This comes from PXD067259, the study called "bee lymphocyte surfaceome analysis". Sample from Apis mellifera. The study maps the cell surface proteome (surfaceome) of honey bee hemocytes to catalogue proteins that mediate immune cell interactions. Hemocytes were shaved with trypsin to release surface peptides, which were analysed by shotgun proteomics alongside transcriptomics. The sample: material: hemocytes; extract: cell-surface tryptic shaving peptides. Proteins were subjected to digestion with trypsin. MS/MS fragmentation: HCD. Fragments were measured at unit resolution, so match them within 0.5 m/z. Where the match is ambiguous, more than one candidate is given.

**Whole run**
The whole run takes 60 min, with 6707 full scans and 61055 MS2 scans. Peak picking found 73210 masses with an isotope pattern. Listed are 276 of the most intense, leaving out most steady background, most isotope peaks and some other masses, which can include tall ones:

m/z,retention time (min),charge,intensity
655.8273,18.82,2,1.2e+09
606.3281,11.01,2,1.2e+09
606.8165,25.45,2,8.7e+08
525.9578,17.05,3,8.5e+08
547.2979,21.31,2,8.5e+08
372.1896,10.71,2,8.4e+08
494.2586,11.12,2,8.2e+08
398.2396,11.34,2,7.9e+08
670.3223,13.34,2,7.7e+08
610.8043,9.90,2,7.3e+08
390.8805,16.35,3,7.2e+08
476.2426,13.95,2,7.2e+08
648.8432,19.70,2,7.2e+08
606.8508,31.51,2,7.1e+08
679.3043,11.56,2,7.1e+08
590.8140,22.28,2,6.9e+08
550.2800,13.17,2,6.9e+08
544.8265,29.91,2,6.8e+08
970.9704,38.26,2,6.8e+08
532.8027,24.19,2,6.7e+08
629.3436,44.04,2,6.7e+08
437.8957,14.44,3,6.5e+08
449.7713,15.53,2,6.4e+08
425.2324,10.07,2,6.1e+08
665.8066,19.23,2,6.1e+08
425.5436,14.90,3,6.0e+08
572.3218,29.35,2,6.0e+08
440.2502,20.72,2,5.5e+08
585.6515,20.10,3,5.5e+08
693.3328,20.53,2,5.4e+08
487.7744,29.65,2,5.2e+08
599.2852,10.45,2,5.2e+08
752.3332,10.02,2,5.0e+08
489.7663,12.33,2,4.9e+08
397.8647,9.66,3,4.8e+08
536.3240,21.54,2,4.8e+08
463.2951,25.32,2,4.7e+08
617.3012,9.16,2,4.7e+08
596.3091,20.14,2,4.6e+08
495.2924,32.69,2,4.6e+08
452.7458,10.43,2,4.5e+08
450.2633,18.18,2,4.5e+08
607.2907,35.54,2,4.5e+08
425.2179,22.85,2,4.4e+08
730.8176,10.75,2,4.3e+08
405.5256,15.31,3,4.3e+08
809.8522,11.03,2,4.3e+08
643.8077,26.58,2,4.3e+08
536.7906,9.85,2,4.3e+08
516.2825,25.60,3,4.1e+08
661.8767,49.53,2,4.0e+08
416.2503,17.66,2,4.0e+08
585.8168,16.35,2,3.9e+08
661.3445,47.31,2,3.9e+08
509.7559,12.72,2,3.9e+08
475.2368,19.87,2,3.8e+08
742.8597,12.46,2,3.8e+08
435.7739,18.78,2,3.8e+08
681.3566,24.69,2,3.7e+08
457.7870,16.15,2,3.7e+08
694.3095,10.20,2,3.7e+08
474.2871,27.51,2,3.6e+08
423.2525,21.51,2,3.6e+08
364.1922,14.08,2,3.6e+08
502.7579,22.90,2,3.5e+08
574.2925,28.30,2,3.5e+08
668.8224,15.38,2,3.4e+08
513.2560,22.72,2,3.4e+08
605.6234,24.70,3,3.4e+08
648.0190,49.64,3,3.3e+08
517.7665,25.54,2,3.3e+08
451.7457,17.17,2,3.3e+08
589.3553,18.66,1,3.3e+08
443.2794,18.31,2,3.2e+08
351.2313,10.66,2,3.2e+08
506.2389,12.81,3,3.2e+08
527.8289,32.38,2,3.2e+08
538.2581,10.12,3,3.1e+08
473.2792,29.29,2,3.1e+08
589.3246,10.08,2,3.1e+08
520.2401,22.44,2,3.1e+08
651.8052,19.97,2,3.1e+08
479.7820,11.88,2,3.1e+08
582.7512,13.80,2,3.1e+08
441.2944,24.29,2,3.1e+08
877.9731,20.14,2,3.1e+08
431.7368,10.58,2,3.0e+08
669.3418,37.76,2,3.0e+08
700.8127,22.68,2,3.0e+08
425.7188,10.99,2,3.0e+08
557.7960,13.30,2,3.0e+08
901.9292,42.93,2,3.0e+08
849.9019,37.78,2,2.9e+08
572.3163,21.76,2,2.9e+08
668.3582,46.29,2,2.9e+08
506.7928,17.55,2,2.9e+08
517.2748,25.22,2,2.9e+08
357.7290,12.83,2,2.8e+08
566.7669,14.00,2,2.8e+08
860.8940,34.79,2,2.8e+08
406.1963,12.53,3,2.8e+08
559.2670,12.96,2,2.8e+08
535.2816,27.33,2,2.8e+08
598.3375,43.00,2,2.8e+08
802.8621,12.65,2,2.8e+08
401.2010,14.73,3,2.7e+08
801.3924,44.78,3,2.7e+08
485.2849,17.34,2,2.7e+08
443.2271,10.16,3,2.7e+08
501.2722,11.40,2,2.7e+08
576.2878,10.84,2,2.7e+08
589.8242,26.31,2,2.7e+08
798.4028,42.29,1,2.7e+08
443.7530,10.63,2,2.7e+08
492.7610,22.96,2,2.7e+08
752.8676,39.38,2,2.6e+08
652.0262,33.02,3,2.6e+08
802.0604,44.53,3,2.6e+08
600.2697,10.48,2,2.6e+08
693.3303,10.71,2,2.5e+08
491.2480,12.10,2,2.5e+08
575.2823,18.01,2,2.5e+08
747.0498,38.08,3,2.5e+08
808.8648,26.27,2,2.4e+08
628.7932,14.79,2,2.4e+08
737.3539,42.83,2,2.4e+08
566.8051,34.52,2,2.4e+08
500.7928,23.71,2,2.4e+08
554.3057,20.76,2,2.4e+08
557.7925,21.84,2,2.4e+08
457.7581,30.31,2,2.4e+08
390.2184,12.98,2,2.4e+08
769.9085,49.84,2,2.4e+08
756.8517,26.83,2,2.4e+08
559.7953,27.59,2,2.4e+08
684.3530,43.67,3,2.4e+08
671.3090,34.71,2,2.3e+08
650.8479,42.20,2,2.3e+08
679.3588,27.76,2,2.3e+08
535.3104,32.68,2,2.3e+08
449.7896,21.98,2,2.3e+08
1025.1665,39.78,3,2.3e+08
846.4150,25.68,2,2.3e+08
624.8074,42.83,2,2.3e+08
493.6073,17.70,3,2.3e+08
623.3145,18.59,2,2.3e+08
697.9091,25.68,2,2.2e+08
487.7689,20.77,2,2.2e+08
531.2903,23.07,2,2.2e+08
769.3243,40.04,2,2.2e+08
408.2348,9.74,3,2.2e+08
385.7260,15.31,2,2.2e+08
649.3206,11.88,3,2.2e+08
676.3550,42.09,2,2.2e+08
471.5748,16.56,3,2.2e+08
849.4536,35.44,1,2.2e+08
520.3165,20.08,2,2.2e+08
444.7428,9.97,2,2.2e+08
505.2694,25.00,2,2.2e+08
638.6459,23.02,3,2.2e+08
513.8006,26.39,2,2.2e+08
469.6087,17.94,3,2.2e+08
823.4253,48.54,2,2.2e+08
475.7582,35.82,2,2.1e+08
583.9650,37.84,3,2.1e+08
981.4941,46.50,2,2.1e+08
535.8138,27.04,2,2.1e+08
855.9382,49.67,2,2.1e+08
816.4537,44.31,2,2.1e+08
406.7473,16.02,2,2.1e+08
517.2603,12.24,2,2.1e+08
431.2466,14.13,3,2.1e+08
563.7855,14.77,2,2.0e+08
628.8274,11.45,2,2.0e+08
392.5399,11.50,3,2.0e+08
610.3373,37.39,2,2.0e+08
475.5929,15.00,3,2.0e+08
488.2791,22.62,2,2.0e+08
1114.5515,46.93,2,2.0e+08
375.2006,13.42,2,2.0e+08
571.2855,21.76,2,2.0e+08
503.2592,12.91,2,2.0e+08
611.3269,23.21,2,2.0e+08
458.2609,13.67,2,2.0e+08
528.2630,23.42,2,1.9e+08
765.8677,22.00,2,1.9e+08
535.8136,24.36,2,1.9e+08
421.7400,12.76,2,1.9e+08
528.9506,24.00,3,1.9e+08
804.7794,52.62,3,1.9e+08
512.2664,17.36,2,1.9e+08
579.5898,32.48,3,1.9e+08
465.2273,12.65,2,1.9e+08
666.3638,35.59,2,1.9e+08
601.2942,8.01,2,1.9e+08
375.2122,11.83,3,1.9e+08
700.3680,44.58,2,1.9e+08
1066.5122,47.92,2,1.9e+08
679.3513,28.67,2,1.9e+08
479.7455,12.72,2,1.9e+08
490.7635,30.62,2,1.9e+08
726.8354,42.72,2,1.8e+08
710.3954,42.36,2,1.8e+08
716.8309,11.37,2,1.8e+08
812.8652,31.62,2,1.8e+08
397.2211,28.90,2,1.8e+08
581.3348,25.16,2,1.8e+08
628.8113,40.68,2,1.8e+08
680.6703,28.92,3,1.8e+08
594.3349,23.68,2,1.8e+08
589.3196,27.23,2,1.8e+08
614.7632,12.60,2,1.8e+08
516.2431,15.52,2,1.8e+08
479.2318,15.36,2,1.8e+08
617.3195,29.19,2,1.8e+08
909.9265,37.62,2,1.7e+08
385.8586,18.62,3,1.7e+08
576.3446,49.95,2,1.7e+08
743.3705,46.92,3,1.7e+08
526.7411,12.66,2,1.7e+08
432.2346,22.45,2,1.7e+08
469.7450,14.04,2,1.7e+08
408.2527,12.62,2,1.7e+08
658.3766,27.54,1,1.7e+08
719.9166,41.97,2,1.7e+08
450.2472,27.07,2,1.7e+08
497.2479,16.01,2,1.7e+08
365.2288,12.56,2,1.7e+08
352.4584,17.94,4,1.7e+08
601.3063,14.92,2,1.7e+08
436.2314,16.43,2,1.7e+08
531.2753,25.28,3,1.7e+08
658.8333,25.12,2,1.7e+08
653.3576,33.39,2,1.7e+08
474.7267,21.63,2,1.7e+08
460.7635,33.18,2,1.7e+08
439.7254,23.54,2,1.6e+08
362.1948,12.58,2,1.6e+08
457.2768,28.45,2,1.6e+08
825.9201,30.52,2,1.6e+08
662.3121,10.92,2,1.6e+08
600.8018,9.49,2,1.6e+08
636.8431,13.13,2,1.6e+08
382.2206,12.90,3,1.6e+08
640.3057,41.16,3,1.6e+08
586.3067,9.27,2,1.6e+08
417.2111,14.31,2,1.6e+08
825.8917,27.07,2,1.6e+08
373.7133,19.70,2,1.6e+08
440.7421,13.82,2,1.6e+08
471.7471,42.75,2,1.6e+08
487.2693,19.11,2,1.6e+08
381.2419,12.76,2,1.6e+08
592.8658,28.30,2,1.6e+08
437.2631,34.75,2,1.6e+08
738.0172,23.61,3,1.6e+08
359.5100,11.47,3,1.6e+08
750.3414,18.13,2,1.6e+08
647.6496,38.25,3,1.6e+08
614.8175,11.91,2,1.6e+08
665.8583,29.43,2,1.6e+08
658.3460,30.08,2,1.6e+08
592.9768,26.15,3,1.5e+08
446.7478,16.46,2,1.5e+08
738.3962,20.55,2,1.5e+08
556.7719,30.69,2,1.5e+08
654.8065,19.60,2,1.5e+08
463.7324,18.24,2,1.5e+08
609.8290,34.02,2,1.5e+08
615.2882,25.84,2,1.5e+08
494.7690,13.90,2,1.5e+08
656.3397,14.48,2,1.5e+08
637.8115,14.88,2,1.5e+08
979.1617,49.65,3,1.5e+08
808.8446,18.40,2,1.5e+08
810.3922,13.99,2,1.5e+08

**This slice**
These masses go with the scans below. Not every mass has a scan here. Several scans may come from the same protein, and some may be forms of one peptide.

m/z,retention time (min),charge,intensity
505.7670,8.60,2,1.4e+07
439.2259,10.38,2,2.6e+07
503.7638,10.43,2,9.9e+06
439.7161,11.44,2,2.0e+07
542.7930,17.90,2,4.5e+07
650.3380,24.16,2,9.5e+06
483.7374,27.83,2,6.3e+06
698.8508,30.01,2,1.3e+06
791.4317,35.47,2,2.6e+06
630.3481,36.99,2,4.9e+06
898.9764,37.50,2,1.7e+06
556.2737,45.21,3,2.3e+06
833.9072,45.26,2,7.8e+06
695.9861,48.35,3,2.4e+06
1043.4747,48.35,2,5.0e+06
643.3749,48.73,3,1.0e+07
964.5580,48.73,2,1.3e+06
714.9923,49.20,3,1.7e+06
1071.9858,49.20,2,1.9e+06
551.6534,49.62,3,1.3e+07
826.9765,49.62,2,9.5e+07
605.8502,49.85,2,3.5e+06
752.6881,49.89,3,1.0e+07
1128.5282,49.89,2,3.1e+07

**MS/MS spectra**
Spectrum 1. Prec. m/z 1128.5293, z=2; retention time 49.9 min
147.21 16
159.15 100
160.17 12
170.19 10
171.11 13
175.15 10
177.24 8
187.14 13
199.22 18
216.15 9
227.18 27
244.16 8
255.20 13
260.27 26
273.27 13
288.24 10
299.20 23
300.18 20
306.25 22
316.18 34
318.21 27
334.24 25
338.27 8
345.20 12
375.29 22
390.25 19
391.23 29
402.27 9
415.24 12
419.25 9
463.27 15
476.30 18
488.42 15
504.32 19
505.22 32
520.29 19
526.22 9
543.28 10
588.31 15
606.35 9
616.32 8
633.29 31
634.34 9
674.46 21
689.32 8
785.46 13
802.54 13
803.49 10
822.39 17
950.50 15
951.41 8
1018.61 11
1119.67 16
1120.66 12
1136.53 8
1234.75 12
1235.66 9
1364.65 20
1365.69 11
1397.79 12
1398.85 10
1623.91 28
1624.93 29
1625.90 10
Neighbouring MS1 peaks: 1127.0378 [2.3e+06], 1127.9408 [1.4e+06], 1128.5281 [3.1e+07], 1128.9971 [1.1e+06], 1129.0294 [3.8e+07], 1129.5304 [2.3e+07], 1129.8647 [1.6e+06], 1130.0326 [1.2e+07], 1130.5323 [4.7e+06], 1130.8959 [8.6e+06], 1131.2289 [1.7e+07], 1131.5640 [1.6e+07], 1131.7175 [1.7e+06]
Peptide call: IGFWEPEYDTTDQWLDIK
Probability correct: 99%
Also possible: none
Assigned peaks: 147.21 (y1) | 159.15 (immonium W) | 171.11 (b2) | 260.27 (y2) | 318.21 (b3) | 375.29 (y3) | 476.30 (a4) | 488.42 (y4) | 504.32 (b4) | 633.29 (b5) | 634.34 (b5 iso1) | 674.46 (y5) | 785.46 (y6-NH3) | 802.54 (y6) | 1018.61 (y8) | 1119.67 (y9) | 1120.66 (y9 iso1) | 1234.75 (y10) | 1235.66 (y10 iso1) | 1397.79 (y11) | 1398.85 (y11 iso1) | 1623.91 (y13) | 1624.93 (y13 iso1)

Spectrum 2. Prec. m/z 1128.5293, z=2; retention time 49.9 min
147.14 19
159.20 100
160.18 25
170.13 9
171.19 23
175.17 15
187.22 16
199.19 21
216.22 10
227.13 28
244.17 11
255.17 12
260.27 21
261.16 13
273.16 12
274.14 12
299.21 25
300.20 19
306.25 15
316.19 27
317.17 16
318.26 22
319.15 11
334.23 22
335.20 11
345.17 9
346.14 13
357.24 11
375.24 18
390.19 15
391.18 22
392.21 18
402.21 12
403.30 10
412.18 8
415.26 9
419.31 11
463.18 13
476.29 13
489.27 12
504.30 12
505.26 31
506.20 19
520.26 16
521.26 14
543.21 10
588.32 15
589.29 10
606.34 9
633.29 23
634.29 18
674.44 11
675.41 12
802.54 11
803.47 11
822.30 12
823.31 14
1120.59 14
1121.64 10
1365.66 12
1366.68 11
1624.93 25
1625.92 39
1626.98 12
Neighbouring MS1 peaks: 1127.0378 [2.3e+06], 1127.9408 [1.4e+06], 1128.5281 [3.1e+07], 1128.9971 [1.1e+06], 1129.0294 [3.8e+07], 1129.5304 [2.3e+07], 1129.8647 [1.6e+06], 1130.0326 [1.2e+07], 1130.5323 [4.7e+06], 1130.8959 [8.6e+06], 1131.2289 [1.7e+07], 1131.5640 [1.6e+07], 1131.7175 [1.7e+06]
The same precursor as scan 1 and at about the same time. The peaks in common include that scan's b3, b4, b5, y1, y2, y3, y5 and y6.
Peptide call: IGFWEPEYDTTDQWLDIK
Probability correct: 99%
Also possible: none
Assigned peaks: 147.14 (y1) | 159.20 (immonium W) | 171.19 (b2) | 260.27 (y2) | 318.26 (b3) | 357.24 (y3-H2O) | 375.24 (y3) | 476.29 (a4) | 504.30 (b4) | 633.29 (b5) | 674.44 (y5) | 802.54 (y6)

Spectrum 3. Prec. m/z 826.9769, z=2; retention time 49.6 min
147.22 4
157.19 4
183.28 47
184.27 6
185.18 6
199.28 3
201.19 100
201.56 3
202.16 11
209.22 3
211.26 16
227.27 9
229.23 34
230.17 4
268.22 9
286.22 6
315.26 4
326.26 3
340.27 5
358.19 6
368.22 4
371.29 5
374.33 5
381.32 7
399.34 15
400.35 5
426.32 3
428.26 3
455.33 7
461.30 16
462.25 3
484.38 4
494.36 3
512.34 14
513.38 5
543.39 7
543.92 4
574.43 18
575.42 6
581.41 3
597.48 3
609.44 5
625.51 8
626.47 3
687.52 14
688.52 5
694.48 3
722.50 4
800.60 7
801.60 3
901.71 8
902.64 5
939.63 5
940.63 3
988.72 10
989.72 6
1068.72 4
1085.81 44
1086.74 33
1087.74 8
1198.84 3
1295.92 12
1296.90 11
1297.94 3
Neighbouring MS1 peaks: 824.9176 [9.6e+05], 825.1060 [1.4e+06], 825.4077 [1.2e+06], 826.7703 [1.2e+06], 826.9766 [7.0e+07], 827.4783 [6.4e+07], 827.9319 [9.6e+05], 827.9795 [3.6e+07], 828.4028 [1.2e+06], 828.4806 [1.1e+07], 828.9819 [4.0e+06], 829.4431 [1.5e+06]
Peptide call: DIEPLPSTLILSNIK
Probability correct: 99%
Also possible: none
Assigned peaks: 147.22 (y1) | 201.19 (a2) | 211.26 (b2-H2O) | 229.23 (b2) | 340.27 (b3-H2O) | 358.19 (b3) | 374.33 (y3) | 455.33 (b4) | 461.30 (y4) | 462.25 (y4 iso1) | 543.39 (y10^2) | 574.43 (y5) | 575.42 (y5 iso1) | 687.52 (y6) | 688.52 (y6 iso1) | 800.60 (y7) | 801.60 (y7 iso1) | 901.71 (y8) | 902.64 (y8 iso1) | 988.72 (y9) | 989.72 (y9 iso1) | 1068.72 (y10-NH3) | 1085.81 (y10) | 1086.74 (y10 iso1) | 1198.84 (y11) | 1295.92 (y12) | 1296.90 (y12 iso1)

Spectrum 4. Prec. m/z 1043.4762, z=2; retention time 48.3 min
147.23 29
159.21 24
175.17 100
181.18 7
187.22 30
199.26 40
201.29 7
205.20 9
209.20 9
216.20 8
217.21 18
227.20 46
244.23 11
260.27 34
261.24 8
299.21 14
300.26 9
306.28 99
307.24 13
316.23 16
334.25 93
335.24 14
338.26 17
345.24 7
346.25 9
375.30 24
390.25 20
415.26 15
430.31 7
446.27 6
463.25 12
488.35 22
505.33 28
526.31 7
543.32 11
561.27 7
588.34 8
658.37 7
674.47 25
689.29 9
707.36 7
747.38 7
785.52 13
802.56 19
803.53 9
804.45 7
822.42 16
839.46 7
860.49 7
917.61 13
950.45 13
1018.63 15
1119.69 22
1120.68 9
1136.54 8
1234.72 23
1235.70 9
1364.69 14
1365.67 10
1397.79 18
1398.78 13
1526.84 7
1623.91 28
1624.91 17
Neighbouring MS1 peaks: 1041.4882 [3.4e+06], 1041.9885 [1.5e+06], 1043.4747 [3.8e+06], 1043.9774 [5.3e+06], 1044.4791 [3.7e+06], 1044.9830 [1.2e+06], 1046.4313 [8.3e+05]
Against scan 1, this peptide measures about 170.11 Da lighter. Recurring here: scan 1's y4, y5, y6, y8, y9, y10, y11 and y13. Shifted by that mass: scan 1's b4 to 334.25 (b2 here), b5 to 463.25 (b3 here).
Peptide call: FWEPEYDTTDQWLDIK
Probability correct: 99%
Also possible: none
Assigned peaks: 147.23 (y1) | 159.21 (immonium W) | 260.27 (y2) | 306.28 (a2) | 316.23 (b2-H2O) | 334.25 (b2) | 375.30 (y3) | 446.27 (b3-NH3) | 463.25 (b3) | 488.35 (y4) | 543.32 (b4-NH3) | 674.47 (y5) | 689.29 (b5) | 785.52 (y6-NH3) | 802.56 (y6) | 803.53 (y6 iso1) | 917.61 (y7) | 950.45 (b7-NH3) | 1018.63 (y8) | 1119.69 (y9) | 1120.68 (y9 iso1) | 1234.72 (y10) | 1235.70 (y10 iso1) | 1397.79 (y11) | 1398.78 (y11 iso1) | 1526.84 (y12) | 1623.91 (y13) | 1624.91 (y13 iso1)

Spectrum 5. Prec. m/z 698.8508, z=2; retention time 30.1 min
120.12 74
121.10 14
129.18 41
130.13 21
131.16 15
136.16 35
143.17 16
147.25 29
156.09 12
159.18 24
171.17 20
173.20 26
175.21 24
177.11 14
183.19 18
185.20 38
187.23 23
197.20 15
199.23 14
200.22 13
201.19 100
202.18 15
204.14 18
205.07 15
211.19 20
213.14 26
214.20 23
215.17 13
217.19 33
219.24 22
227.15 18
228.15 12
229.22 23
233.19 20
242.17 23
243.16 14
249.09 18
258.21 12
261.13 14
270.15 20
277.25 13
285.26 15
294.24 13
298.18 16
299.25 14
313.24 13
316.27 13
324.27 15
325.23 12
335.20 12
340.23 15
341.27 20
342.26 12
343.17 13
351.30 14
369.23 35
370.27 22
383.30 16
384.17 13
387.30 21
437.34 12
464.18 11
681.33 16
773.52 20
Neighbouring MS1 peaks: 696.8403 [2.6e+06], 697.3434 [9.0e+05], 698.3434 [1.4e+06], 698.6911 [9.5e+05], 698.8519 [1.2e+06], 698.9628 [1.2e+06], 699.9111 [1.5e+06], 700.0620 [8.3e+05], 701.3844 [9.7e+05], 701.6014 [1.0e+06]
Peptide call: DISTATETNLFGK
Probability correct: 98%
Also possible: none
Assigned peaks: 120.12 (immonium F) | 129.18 (y1-H2O) | 147.25 (y1) | 201.19 (a2) | 204.14 (y2) | 211.19 (b2-H2O) | 229.22 (b2) | 298.18 (b3-H2O) | 316.27 (b3) | 351.30 (y3) | 464.18 (y4)

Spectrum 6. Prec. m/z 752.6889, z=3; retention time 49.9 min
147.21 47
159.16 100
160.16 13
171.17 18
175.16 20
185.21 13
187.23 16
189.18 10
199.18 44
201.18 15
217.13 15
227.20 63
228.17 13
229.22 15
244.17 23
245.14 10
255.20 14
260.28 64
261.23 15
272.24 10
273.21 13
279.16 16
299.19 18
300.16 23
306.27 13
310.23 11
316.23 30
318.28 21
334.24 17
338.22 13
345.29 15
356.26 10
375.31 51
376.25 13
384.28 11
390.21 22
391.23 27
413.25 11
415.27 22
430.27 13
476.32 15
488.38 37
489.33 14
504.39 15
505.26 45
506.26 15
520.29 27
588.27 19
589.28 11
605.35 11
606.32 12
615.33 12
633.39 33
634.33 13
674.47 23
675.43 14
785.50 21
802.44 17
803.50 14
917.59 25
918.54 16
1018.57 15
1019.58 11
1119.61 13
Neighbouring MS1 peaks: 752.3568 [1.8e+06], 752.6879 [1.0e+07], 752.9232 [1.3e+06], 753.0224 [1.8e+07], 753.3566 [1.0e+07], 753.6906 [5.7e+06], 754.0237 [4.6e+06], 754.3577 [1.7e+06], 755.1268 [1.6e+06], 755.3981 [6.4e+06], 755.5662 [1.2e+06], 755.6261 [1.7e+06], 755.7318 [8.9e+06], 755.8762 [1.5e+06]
The same neutral mass as scan 1, in a different charge state and at about the same time. Shared peaks include scan 1's y1, y2, y3, y4, y5, y6, y8 and y9.
Peptide call: IGFWEPEYDTTDQWLDIK
Probability correct: 99%
Also possible: none
Assigned peaks: 147.21 (y1) | 159.16 (immonium W) | 171.17 (b2) | 260.28 (y2) | 318.28 (b3) | 375.31 (y3) | 376.25 (y3 iso1) | 476.32 (a4) | 488.38 (y4) | 489.33 (y4 iso1) | 504.39 (b4) | 605.35 (a5) | 615.33 (b5-H2O) | 633.39 (b5) | 634.33 (b5 iso1) | 674.47 (y5) | 785.50 (y6-NH3) | 802.44 (y6) | 917.59 (y7) | 918.54 (y7 iso1) | 1018.57 (y8) | 1019.58 (y8 iso1) | 1119.61 (y9)

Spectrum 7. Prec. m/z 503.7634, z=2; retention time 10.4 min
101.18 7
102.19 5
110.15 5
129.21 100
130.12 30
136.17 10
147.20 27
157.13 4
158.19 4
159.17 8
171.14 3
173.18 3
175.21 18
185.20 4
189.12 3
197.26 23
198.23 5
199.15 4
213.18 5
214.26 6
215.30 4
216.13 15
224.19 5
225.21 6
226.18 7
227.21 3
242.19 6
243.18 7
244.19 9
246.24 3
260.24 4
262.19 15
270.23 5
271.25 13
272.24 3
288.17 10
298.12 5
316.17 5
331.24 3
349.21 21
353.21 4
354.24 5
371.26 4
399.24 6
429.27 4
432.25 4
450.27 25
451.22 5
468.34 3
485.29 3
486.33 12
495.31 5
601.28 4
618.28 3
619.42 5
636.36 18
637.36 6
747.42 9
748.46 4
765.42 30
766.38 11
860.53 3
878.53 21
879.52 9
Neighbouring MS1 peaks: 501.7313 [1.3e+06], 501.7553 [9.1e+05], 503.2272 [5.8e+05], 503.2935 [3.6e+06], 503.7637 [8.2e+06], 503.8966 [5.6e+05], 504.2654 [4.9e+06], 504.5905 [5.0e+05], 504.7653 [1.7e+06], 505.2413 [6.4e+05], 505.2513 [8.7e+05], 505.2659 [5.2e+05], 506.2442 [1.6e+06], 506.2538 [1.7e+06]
Peptide call: KIEWTSDK
Probability correct: 99%
Also possible: none
Assigned peaks: 101.18 (a1) | 129.21 (y1-H2O) | 147.20 (y1) | 159.17 (immonium W) | 214.26 (a2) | 224.19 (b2-H2O) | 225.21 (b2-NH3) | 242.19 (b2) | 244.19 (y2-H2O) | 262.19 (y2) | 331.24 (y3-H2O) | 349.21 (y3) | 353.21 (b3-H2O) | 354.24 (b3-NH3) | 371.26 (b3) | 432.25 (y4-H2O) | 450.27 (y4) | 451.22 (y4 iso1) | 618.28 (y5-H2O) | 619.42 (y5-NH3) | 636.36 (y5) | 637.36 (y5 iso1) | 747.42 (y6-H2O) | 765.42 (y6) | 766.38 (y6 iso1) | 878.53 (y7) | 879.52 (y7 iso1)

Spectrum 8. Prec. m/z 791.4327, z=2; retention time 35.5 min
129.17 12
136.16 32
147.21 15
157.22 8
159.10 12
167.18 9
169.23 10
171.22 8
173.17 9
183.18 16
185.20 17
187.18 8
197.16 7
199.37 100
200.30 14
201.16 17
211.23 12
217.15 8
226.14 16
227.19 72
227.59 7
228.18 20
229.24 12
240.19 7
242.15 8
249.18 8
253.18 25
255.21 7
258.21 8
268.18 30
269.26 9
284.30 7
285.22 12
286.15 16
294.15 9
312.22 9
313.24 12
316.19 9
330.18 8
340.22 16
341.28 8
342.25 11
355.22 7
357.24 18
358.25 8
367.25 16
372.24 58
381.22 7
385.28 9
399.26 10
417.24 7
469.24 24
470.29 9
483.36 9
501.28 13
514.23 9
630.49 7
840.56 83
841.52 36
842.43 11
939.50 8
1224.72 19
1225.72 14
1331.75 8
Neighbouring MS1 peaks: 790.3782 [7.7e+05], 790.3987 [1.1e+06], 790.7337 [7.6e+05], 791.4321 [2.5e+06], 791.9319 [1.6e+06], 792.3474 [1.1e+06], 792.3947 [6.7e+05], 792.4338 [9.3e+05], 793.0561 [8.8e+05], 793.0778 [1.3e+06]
Peptide call: IIMPSTVPLEEPQK
Probability correct: 99%
Also possible: none
Assigned peaks: 129.17 (y1-H2O) | 147.21 (y1) | 199.37 (a2) | 227.19 (b2) | 258.21 (y2-NH3) | 330.18 (a3) | 340.22 (b3-H2O) | 355.22 (y3-NH3) | 358.25 (b3) | 372.24 (y3) | 483.36 (y4-H2O) | 501.28 (y4) | 630.49 (y5) | 840.56 (y7) | 841.52 (y7 iso1) | 939.50 (y8) | 1224.72 (y11) | 1225.72 (y11 iso1)

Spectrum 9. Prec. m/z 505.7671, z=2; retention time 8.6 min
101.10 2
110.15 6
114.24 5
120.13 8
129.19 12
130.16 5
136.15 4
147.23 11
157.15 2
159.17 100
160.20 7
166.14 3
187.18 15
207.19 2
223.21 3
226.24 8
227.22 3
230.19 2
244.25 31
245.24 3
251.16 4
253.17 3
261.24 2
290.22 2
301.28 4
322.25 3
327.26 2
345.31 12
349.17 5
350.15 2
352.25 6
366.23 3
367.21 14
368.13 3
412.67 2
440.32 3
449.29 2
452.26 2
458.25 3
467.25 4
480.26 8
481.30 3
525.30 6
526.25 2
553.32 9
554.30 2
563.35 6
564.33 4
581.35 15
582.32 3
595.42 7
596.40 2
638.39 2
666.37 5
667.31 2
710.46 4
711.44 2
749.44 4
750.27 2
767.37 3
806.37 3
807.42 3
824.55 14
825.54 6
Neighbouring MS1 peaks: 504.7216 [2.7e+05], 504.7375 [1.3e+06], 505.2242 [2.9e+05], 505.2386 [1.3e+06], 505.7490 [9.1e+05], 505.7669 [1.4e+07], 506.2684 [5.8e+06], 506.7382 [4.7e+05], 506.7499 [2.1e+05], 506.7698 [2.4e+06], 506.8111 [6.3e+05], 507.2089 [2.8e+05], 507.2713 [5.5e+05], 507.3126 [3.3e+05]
Peptide call: SVNDHLTPK
Probability correct: 99%
Also possible: none
Assigned peaks: 110.15 (immonium H) | 129.19 (y1-H2O) | 147.23 (y1) | 159.17 (a2) | 187.18 (b2) | 226.24 (y2-H2O) | 244.25 (y2) | 301.28 (b3) | 327.26 (y3-H2O) | 345.31 (y3) | 440.32 (y4-H2O) | 525.30 (a5) | 553.32 (b5) | 554.30 (b5 iso1) | 595.42 (y5) | 596.40 (y5 iso1) | 638.39 (a6) | 666.37 (b6) | 667.31 (b6 iso1) | 710.46 (y6) | 711.44 (y6 iso1) | 749.44 (b7-H2O) | 750.27 (b7-H2O iso1) | 767.37 (b7) | 824.55 (y7) | 825.54 (y7 iso1)

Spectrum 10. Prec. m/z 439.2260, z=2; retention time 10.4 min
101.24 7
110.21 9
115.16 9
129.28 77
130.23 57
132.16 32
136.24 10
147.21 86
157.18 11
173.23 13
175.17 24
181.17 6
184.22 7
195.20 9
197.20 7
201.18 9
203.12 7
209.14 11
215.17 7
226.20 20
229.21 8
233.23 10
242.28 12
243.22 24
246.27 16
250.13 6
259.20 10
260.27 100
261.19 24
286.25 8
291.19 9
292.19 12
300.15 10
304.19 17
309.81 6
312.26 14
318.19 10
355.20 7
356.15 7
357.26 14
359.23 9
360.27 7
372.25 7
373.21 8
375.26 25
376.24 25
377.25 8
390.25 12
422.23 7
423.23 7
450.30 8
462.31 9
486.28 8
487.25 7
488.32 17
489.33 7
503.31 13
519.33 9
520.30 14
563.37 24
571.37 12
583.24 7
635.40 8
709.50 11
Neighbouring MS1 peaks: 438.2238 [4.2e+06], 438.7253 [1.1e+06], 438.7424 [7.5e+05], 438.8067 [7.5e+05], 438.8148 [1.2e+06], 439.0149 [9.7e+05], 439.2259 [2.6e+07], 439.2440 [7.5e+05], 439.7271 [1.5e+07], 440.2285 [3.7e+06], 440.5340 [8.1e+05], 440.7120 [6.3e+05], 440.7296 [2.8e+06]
Peptide call: NQM(ox)IDIK
Probability correct: 99%
Also possible: none
Assigned peaks: 129.28 (y1-H2O) | 147.21 (y1) | 215.17 (a2) | 226.20 (b2-NH3) | 242.28 (y2-H2O) | 243.22 (b2) | 260.27 (y2) | 357.26 (y3-H2O) | 372.25 (b3-H2O) | 373.21 (b3-NH3) | 375.26 (y3) | 390.25 (b3) | 486.28 (b4-NH3) | 488.32 (y4) | 489.33 (y4 iso1) | 503.31 (b4) | 635.40 (y5)

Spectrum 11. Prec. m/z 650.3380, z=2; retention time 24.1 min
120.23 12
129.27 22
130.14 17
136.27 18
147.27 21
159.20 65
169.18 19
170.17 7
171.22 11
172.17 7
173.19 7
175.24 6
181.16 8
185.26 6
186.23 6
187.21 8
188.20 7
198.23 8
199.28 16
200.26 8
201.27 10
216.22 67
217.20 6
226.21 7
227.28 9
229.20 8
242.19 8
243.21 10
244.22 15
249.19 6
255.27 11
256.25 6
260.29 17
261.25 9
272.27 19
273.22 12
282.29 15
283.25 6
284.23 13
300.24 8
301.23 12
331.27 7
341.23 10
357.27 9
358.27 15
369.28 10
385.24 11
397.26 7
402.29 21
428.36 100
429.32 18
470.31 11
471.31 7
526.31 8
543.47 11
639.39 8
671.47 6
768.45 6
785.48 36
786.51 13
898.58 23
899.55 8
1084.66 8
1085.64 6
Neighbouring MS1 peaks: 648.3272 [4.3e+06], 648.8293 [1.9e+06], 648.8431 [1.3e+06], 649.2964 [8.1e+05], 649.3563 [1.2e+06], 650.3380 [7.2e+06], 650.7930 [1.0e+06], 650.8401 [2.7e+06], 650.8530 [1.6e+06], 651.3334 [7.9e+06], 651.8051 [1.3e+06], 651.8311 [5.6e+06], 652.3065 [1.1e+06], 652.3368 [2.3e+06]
Peptide call: TNWINQDPAIK
Probability correct: 99%
Also possible: none
Assigned peaks: 129.27 (y1-H2O) | 147.27 (y1) | 159.20 (immonium W) | 198.23 (b2-H2O) | 199.28 (b2-NH3) | 216.22 (b2) | 242.19 (y2-H2O) | 243.21 (y2-NH3) | 260.29 (y2) | 272.27 (y5^2) | 331.27 (y3) | 385.24 (b3-NH3) | 402.29 (b3) | 428.36 (y4) | 429.32 (y4 iso1) | 526.31 (y5-NH3) | 543.47 (y5) | 671.47 (y6) | 768.45 (y7-NH3) | 785.48 (y7) | 786.51 (y7 iso1) | 898.58 (y8) | 899.55 (y8 iso1) | 1084.66 (y9) | 1085.64 (y9 iso1)

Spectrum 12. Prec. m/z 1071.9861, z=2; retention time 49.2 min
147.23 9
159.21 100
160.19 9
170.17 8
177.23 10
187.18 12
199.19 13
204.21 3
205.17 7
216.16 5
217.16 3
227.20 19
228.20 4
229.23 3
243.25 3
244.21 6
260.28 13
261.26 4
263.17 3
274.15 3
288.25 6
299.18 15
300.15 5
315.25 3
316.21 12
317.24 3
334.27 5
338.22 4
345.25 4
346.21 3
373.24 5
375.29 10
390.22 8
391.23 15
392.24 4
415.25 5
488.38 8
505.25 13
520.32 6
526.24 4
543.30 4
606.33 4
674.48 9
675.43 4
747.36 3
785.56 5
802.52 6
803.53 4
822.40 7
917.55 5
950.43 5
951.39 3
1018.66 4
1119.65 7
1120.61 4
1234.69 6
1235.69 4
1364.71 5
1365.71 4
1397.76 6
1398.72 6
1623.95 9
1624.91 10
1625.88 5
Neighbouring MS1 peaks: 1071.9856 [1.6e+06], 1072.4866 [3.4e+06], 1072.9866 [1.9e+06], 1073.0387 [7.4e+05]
Against scan 4, the neutral mass is about 57.02 Da heavier. Recurring here: that scan's y5, y6, y7, y8, y9, y10, y11 and y13. Moved by the same mass: scan 4's b2 to 391.23 (b3 here), b3 to 520.32 (b4 here).
Peptide call: GFWEPEYDTTDQWLDIK
Probability correct: 99%
Also possible: none
Assigned peaks: 147.23 (y1) | 159.21 (immonium W) | 177.23 (a2) | 187.18 (b2-H2O) | 205.17 (b2) | 243.25 (y2-NH3) | 260.28 (y2) | 373.24 (b3-H2O) | 375.29 (y3) | 391.23 (b3) | 392.24 (b3 iso1) | 488.38 (y4) | 520.32 (b4) | 674.48 (y5) | 675.43 (y5 iso1) | 785.56 (y6-NH3) | 802.52 (y6) | 917.55 (y7) | 1018.66 (y8) | 1119.65 (y9) | 1120.61 (y9 iso1) | 1234.69 (y10) | 1235.69 (y10 iso1) | 1397.76 (y11) | 1398.72 (y11 iso1) | 1623.95 (y13) | 1624.91 (y13 iso1)

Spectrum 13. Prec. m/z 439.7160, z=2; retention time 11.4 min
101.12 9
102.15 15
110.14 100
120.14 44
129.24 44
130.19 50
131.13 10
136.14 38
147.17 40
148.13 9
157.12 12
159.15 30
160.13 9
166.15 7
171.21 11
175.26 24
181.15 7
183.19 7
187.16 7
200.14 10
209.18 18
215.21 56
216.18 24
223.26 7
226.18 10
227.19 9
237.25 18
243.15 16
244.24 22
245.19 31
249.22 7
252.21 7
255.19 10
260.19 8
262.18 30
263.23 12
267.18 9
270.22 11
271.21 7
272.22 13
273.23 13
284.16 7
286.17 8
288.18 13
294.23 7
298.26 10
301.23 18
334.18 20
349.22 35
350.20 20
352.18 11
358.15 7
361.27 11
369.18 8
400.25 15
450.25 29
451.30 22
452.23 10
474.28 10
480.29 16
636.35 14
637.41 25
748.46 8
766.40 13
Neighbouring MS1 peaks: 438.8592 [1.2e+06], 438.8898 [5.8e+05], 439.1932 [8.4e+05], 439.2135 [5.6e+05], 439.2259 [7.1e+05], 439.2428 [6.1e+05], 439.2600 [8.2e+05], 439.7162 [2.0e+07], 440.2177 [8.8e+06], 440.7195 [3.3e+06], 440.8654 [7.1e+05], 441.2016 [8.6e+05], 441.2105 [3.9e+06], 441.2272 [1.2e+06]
Relative to scan 7, the neutral mass is about 128.09 Da lighter. Shared peaks include scan 7's y1, y2, y3, y4 and y5. Shifted by that mass: that scan's b3 to 243.15 (b2 here).
Peptide call: IEWTSDK
Probability correct: 90%
Also possible: none
Assigned peaks: 147.17 (y1) | 159.15 (immonium W) | 215.21 (a2) | 243.15 (b2) | 245.19 (y2-NH3) | 262.18 (y2) | 349.22 (y3) | 450.25 (y4) | 636.35 (y5)

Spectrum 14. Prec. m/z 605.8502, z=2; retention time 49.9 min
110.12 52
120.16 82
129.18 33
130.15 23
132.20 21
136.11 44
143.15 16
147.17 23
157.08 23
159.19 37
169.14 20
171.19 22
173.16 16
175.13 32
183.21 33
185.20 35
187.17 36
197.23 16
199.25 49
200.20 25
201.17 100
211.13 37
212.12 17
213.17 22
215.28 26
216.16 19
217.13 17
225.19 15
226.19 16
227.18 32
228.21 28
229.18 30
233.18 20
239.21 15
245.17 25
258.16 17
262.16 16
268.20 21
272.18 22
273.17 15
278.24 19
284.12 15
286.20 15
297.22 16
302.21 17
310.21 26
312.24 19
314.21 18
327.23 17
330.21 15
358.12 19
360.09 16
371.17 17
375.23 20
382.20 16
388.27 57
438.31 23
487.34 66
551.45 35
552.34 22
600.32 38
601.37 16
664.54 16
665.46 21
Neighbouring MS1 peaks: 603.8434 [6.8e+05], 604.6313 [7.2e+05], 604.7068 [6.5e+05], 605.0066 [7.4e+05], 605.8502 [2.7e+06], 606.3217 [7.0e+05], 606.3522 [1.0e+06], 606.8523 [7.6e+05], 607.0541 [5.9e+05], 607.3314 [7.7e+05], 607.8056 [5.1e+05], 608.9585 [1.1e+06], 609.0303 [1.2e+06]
Peptide call: DIEPLPSTLIL
Probability correct: 35%
Also possible: none
Assigned peaks: 132.20 (y1) | 201.17 (a2) | 211.13 (b2-H2O) | 227.18 (y2-H2O) | 229.18 (b2) | 245.17 (y2) | 330.21 (a3) | 358.12 (b3 or y3) | 665.46 (b6)

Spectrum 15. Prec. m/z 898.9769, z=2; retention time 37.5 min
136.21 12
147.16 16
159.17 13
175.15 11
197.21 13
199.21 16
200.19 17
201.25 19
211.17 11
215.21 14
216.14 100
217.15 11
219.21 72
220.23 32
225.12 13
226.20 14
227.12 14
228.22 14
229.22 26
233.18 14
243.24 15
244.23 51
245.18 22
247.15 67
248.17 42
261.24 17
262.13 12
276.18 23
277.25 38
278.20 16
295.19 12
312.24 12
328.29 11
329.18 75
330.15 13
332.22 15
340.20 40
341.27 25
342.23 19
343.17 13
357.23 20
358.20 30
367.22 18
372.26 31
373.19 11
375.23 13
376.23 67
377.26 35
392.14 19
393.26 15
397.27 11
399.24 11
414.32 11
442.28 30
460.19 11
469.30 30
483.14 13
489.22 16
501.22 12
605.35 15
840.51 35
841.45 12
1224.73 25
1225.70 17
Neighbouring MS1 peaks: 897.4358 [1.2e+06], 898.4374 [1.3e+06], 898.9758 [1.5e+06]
Relative to scan 8, this peptide measures about 215.09 Da heavier. The peaks in common include that scan's y1, y3, y4, y7 and y11. Shifted by that mass: scan 8's b2 to 442.28 (b4 here).
Peptide call: TNIIMPSTVPLEEPQK
Probability correct: 85%
Also possible: TNIIMPSTVPLEEQPK 15%
The order of two neighbouring residues is in doubt.
Assigned peaks for the leading candidate: 147.16 (y1) | 216.14 (b2) | 312.24 (b3-NH3) | 329.18 (b3) | 372.26 (y3) | 373.19 (y3 iso1) | 414.32 (a4) | 442.28 (b4) | 501.22 (y4) | 840.51 (y7) | 1224.73 (y11) | 1225.70 (y11 iso1)

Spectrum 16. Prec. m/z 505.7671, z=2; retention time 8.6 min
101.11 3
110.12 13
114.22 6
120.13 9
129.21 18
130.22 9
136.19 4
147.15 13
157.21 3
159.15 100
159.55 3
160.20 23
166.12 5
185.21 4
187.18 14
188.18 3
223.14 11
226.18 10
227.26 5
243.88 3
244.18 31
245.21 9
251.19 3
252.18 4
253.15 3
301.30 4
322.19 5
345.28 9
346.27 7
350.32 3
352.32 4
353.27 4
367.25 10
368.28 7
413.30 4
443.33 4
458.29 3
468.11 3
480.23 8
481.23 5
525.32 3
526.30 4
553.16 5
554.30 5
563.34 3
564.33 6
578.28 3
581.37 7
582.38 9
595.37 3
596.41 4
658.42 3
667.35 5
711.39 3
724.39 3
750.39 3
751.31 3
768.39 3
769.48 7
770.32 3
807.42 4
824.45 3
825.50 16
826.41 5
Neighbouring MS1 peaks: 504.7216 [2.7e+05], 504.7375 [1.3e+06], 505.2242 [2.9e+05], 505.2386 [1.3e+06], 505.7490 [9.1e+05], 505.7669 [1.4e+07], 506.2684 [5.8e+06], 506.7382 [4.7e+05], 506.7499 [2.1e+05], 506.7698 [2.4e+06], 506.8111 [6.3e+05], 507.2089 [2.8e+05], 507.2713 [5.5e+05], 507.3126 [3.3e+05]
Same precursor as scan 9 and at about the same time. The peaks in common include that scan's b2, b3, b5, y1, y2, y3, y5 and y7.
Peptide call: SVNDHLTPK
Probability correct: 99%
Also possible: none
Assigned peaks: 110.12 (immonium H) | 129.21 (y1-H2O) | 147.15 (y1) | 159.15 (a2) | 187.18 (b2) | 226.18 (y2-H2O) | 244.18 (y2) | 301.30 (b3) | 345.28 (y3) | 458.29 (y4) | 553.16 (b5) | 595.37 (y5) | 750.39 (b7-NH3) | 807.42 (y7-NH3) | 824.45 (y7)

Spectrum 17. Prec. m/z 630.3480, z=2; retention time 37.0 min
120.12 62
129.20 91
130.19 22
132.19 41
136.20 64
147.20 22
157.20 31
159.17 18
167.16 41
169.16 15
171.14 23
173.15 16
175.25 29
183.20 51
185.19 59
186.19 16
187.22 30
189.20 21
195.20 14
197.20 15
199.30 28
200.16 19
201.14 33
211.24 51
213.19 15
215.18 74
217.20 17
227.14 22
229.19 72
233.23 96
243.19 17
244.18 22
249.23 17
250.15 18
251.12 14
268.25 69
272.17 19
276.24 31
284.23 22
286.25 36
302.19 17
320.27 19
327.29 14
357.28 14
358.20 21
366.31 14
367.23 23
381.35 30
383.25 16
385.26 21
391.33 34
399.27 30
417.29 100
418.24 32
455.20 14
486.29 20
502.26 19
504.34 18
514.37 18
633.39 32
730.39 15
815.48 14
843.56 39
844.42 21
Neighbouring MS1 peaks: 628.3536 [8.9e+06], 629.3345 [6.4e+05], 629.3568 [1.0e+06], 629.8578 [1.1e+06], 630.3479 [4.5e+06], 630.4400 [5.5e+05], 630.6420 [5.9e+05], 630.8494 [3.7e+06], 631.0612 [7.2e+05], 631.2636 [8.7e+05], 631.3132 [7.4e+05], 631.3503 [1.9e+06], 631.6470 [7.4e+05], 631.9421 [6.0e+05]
Peptide call: FKDIEPLPSTL
Probability correct: 99%
Also possible: none
Assigned peaks: 132.19 (y1) | 233.23 (y2) | 276.24 (b2) | 320.27 (y3) | 391.33 (b3) | 399.27 (y4-H2O) | 417.29 (y4) | 418.24 (y4 iso1) | 486.29 (b4-H2O) | 504.34 (b4) | 633.39 (b5) | 730.39 (b6) | 843.56 (b7) | 844.42 (b7 iso1)

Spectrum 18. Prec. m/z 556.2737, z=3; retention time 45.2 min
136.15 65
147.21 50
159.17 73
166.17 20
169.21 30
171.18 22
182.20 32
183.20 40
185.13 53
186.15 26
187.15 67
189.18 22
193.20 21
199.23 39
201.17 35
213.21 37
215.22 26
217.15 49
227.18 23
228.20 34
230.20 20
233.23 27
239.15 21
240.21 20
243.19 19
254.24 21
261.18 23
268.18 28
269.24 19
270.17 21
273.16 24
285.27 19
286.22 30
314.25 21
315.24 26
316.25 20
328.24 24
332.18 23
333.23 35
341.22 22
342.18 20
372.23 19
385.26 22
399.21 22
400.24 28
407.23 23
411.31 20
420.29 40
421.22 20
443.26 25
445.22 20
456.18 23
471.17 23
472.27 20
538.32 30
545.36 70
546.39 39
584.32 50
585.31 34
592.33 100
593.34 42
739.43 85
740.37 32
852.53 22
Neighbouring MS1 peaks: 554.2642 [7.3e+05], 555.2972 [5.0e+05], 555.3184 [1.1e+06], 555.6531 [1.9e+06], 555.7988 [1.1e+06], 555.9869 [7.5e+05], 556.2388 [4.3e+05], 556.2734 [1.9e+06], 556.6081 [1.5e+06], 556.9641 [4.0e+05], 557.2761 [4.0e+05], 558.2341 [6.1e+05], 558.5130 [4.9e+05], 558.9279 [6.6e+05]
Peptide call: GGISEVSANLFGDSWK
Probability correct: 99%
Also possible: none
Assigned peaks: 147.21 (y1) | 159.17 (immonium W) | 228.20 (b3) | 268.18 (y4^2) | 315.24 (b4) | 333.23 (y2) | 399.21 (b9-H2O^2) | 420.29 (y3) | 538.32 (b11^2) | 592.33 (y5) | 593.34 (y5 iso1) | 739.43 (y6) | 740.37 (y6 iso1) | 852.53 (y7)

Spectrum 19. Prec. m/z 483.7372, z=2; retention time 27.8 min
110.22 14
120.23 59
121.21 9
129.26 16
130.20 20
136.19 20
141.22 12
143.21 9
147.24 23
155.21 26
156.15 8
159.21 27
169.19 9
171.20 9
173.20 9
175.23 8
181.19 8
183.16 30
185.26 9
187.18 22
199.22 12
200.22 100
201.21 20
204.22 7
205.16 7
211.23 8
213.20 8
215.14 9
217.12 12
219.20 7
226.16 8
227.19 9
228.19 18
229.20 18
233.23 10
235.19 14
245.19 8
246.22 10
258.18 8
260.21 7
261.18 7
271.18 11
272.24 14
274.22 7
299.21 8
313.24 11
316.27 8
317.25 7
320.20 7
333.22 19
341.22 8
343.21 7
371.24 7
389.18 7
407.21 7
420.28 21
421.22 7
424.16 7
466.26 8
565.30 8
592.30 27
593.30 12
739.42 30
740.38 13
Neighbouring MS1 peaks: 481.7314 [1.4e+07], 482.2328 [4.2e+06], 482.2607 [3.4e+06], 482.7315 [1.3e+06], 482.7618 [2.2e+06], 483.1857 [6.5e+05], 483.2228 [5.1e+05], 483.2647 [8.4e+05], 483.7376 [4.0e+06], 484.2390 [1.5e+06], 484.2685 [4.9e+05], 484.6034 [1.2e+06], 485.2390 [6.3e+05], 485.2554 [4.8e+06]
Compared with scan 18, the neutral mass is about 700.34 Da lighter. Shared peaks include that scan's y1, y2, y3, y5 and y6.
Peptide call: NLFGDSWK
Probability correct: 99%
Also possible: none
Assigned peaks: 120.23 (immonium F) | 147.24 (y1) | 159.21 (immonium W) | 200.22 (a2) | 211.23 (b2-NH3) | 228.19 (b2) | 316.27 (y2-NH3) | 333.22 (y2) | 420.28 (y3) | 421.22 (y3 iso1) | 592.30 (y5) | 593.30 (y5 iso1) | 739.42 (y6) | 740.38 (y6 iso1)

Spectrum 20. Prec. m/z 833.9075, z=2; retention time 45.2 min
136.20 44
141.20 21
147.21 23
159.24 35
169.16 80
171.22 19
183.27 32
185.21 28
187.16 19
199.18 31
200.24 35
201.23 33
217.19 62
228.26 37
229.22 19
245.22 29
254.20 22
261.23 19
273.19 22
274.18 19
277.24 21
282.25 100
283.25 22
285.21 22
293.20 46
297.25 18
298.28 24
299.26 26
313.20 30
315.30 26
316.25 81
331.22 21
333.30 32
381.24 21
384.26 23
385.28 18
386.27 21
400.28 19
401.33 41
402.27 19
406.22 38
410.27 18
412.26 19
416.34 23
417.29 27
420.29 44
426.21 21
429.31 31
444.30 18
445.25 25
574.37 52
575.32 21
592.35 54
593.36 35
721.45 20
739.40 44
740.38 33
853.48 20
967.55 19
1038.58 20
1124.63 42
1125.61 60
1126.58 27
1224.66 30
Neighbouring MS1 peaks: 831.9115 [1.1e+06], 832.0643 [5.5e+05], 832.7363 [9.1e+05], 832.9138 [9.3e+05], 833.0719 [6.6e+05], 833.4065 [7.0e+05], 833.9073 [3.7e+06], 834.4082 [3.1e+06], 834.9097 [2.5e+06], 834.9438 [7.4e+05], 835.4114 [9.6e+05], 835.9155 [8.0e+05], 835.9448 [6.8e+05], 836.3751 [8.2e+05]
Same neutral mass as scan 18, in a different charge state and at about the same time. Shared peaks include that scan's b3, y1, y2, y3, y5 and y6.
Peptide call: GGISEVSANLFGDSWK
Probability correct: 99%
Also possible: none
Assigned peaks: 147.21 (y1) | 159.24 (immonium W) | 200.24 (a3) | 228.26 (b3) | 297.25 (b4-H2O) | 315.30 (b4 or y2-H2O) | 316.25 (y2-NH3) | 333.30 (y2) | 416.34 (a5) | 420.29 (y3) | 426.21 (b5-H2O) | 444.30 (b5) | 574.37 (y5-H2O) | 592.35 (y5) | 721.45 (y6-H2O) | 739.40 (y6) | 1124.63 (y10)

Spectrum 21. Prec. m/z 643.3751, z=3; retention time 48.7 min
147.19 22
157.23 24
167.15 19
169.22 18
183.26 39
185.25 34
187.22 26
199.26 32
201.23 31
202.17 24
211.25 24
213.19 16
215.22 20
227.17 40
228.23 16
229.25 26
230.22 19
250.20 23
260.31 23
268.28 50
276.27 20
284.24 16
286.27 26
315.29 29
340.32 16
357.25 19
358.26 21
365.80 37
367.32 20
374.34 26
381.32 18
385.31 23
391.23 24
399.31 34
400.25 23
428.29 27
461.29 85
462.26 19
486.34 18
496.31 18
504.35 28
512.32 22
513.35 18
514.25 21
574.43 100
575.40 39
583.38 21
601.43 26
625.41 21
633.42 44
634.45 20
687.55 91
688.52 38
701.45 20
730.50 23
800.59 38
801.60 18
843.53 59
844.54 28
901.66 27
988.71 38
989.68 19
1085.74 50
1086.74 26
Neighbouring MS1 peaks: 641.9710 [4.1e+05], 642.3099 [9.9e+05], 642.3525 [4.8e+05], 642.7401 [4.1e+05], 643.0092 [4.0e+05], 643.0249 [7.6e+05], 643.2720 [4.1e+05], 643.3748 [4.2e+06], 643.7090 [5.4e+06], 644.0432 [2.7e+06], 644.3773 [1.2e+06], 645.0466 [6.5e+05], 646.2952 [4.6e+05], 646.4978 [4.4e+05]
Relative to scan 3, the neutral mass is about 275.16 Da heavier. Shared peaks include scan 3's y3, y4, y5, y6, y7, y8, y9 and y10. Moved by the same mass: that scan's b2 to 504.35 (b4 here), b3 to 633.42 (b5 here), b4 to 730.50 (b6 here).
Peptide call: FKDIEPLPSTLILSNIK
Probability correct: 99%
Also possible: none
Assigned peaks: 147.19 (y1) | 260.31 (y2) | 276.27 (b2) | 357.25 (y3-NH3) | 365.80 (b6^2) | 374.34 (y3) | 391.23 (b3) | 461.29 (y4) | 462.26 (y4 iso1) | 504.35 (b4) | 514.25 (b9^2) | 574.43 (y5) | 575.40 (y5 iso1) | 633.42 (b5) | 634.45 (b5 iso1) | 687.55 (y6) | 688.52 (y6 iso1) | 730.50 (b6) | 800.59 (y7) | 801.60 (y7 iso1) | 843.53 (b7) | 844.54 (b7 iso1) | 901.66 (y8) | 988.71 (y9) | 989.68 (y9 iso1) | 1085.74 (y10) | 1086.74 (y10 iso1)

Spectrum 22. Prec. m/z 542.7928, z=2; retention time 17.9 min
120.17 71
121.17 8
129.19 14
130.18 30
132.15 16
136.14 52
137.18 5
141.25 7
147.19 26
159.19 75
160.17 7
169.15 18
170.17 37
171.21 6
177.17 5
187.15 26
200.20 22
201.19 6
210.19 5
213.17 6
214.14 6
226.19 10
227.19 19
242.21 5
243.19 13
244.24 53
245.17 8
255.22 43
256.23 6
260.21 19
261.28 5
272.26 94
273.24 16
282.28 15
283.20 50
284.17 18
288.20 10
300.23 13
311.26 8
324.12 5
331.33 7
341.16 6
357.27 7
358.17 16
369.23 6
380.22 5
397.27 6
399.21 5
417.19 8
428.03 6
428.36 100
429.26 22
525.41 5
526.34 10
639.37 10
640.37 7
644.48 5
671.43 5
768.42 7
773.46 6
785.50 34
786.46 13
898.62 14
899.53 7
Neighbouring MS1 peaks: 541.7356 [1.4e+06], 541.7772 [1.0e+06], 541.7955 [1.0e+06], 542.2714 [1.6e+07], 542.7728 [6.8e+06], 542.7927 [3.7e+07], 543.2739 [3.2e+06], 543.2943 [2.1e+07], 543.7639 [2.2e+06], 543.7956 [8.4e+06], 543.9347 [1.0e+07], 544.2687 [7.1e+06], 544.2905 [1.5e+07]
Against scan 11, this peptide measures about 215.09 Da lighter. Shared peaks include that scan's y1, y2, y3, y4, y6, y7 and y8.
Peptide call: WINQDPAIK
Probability correct: 99%
Also possible: none
Assigned peaks: 129.19 (y1-H2O) | 130.18 (y1-NH3) | 147.19 (y1) | 242.21 (y2-H2O) | 243.19 (y2-NH3) | 260.21 (y2) | 272.26 (a2) | 282.28 (b2-H2O) | 300.23 (b2) | 331.33 (y3) | 397.27 (b3-NH3) | 428.36 (y4) | 429.26 (y4 iso1) | 526.34 (y5-NH3) | 639.37 (b5-H2O) | 671.43 (y6) | 768.42 (y7-NH3) | 785.50 (y7) | 786.46 (y7 iso1) | 898.62 (y8) | 899.53 (y8 iso1)

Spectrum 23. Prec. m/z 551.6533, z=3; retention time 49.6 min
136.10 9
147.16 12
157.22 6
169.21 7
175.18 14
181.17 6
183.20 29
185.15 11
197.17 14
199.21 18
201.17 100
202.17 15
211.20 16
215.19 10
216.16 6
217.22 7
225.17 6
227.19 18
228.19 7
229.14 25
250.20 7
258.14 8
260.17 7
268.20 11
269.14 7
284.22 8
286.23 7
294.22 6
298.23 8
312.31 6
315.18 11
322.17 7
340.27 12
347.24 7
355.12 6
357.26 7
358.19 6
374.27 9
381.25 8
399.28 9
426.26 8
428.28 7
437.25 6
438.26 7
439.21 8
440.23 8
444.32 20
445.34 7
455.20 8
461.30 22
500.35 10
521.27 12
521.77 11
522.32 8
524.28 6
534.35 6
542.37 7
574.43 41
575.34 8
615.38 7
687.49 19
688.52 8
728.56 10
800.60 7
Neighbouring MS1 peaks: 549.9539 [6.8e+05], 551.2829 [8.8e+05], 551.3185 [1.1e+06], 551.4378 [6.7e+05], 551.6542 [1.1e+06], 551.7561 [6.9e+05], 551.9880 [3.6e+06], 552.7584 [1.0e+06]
The same neutral mass as scan 3, in a different charge state and at about the same time. Recurring here: that scan's b2, b4, y1, y3, y4, y5, y6 and y7.
Peptide call: DIEPLPSTLILSNIK
Probability correct: 99%
Also possible: none
Assigned peaks: 147.16 (y1) | 201.17 (a2) | 211.20 (b2-H2O) | 229.14 (b2) | 260.17 (y2) | 340.27 (b3-H2O) | 357.26 (y3-NH3) | 374.27 (y3) | 437.25 (b4-H2O) | 444.32 (y4-NH3) | 445.34 (y4-NH3 iso1) | 455.20 (b4) | 461.30 (y4) | 574.43 (y5) | 575.34 (y5 iso1) | 687.49 (y6) | 800.60 (y7)

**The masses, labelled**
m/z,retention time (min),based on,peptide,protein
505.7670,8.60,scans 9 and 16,SVNDHLTPK,Hemocytin isoform X1 (A0A7M7GRN2)
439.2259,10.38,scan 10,NQM(ox)IDIK,Hemocytin isoform X1 (A0A7M7GRN2)
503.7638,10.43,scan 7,KIEWTSDK,Hemocytin isoform X1 (A0A7M7GRN2)
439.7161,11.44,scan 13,IEWTSDK,Hemocytin isoform X1 (A0A7M7GRN2)
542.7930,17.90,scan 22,WINQDPAIK,Hemocytin isoform X1 (A0A7M7GRN2)
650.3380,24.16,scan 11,TNWINQDPAIK,Hemocytin isoform X1 (A0A7M7GRN2)
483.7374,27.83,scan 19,NLFGDSWK,Hemocytin isoform X1 (A0A7M7GRN2)
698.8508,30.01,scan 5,DISTATETNLFGK,Hemocytin isoform X1 (A0A7M7GRN2)
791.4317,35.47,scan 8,IIMPSTVPLEEPQK,Hemocytin isoform X1 (A0A7M7GRN2)
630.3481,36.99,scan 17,FKDIEPLPSTL,Hemocytin isoform X1 (A0A7M7GRN2)
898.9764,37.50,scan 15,TNIIMPSTVPLEEPQK,Hemocytin isoform X1 (A0A7M7GRN2)
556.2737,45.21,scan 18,GGISEVSANLFGDSWK,Hemocytin isoform X1 (A0A7M7GRN2)
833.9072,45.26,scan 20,GGISEVSANLFGDSWK,Hemocytin isoform X1 (A0A7M7GRN2)
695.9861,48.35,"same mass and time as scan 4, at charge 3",FWEPEYDTTDQWLDIK,Hemocytin isoform X1 (A0A7M7GRN2)
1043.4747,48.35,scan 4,FWEPEYDTTDQWLDIK,Hemocytin isoform X1 (A0A7M7GRN2)
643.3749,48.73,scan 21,FKDIEPLPSTLILSNIK,Hemocytin isoform X1 (A0A7M7GRN2)
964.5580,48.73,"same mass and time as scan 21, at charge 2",FKDIEPLPSTLILSNIK,Hemocytin isoform X1 (A0A7M7GRN2)
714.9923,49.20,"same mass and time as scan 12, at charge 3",GFWEPEYDTTDQWLDIK,Hemocytin isoform X1 (A0A7M7GRN2)
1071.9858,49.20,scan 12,GFWEPEYDTTDQWLDIK,Hemocytin isoform X1 (A0A7M7GRN2)
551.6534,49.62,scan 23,DIEPLPSTLILSNIK,Hemocytin isoform X1 (A0A7M7GRN2)
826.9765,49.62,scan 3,DIEPLPSTLILSNIK,Hemocytin isoform X1 (A0A7M7GRN2)
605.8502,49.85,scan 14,DIEPLPSTLIL (only a guess),"Hemocytin isoform X1 (A0A7M7GRN2), if the peptide is right"
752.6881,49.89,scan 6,IGFWEPEYDTTDQWLDIK,Hemocytin isoform X1 (A0A7M7GRN2)
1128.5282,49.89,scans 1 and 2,IGFWEPEYDTTDQWLDIK,Hemocytin isoform X1 (A0A7M7GRN2)

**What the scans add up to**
- Scans 1, 2, 3, 4, 5, 6, 7, 8, 9, 10, 11, 12, 13, 15, 16, 17, 18, 19, 20, 21, 22 and 23: 17 peptides of Hemocytin isoform X1 (LOC411597, A0A7M7GRN2). These scans cover residues 1387-1402, 1608-1623, 1629-1639, 1643-1659, 1667-1673, 1676-1684, 1728-1740, 1809-1816 and 2022-2039 of its 3923 residues. Scan 14 may belong here too.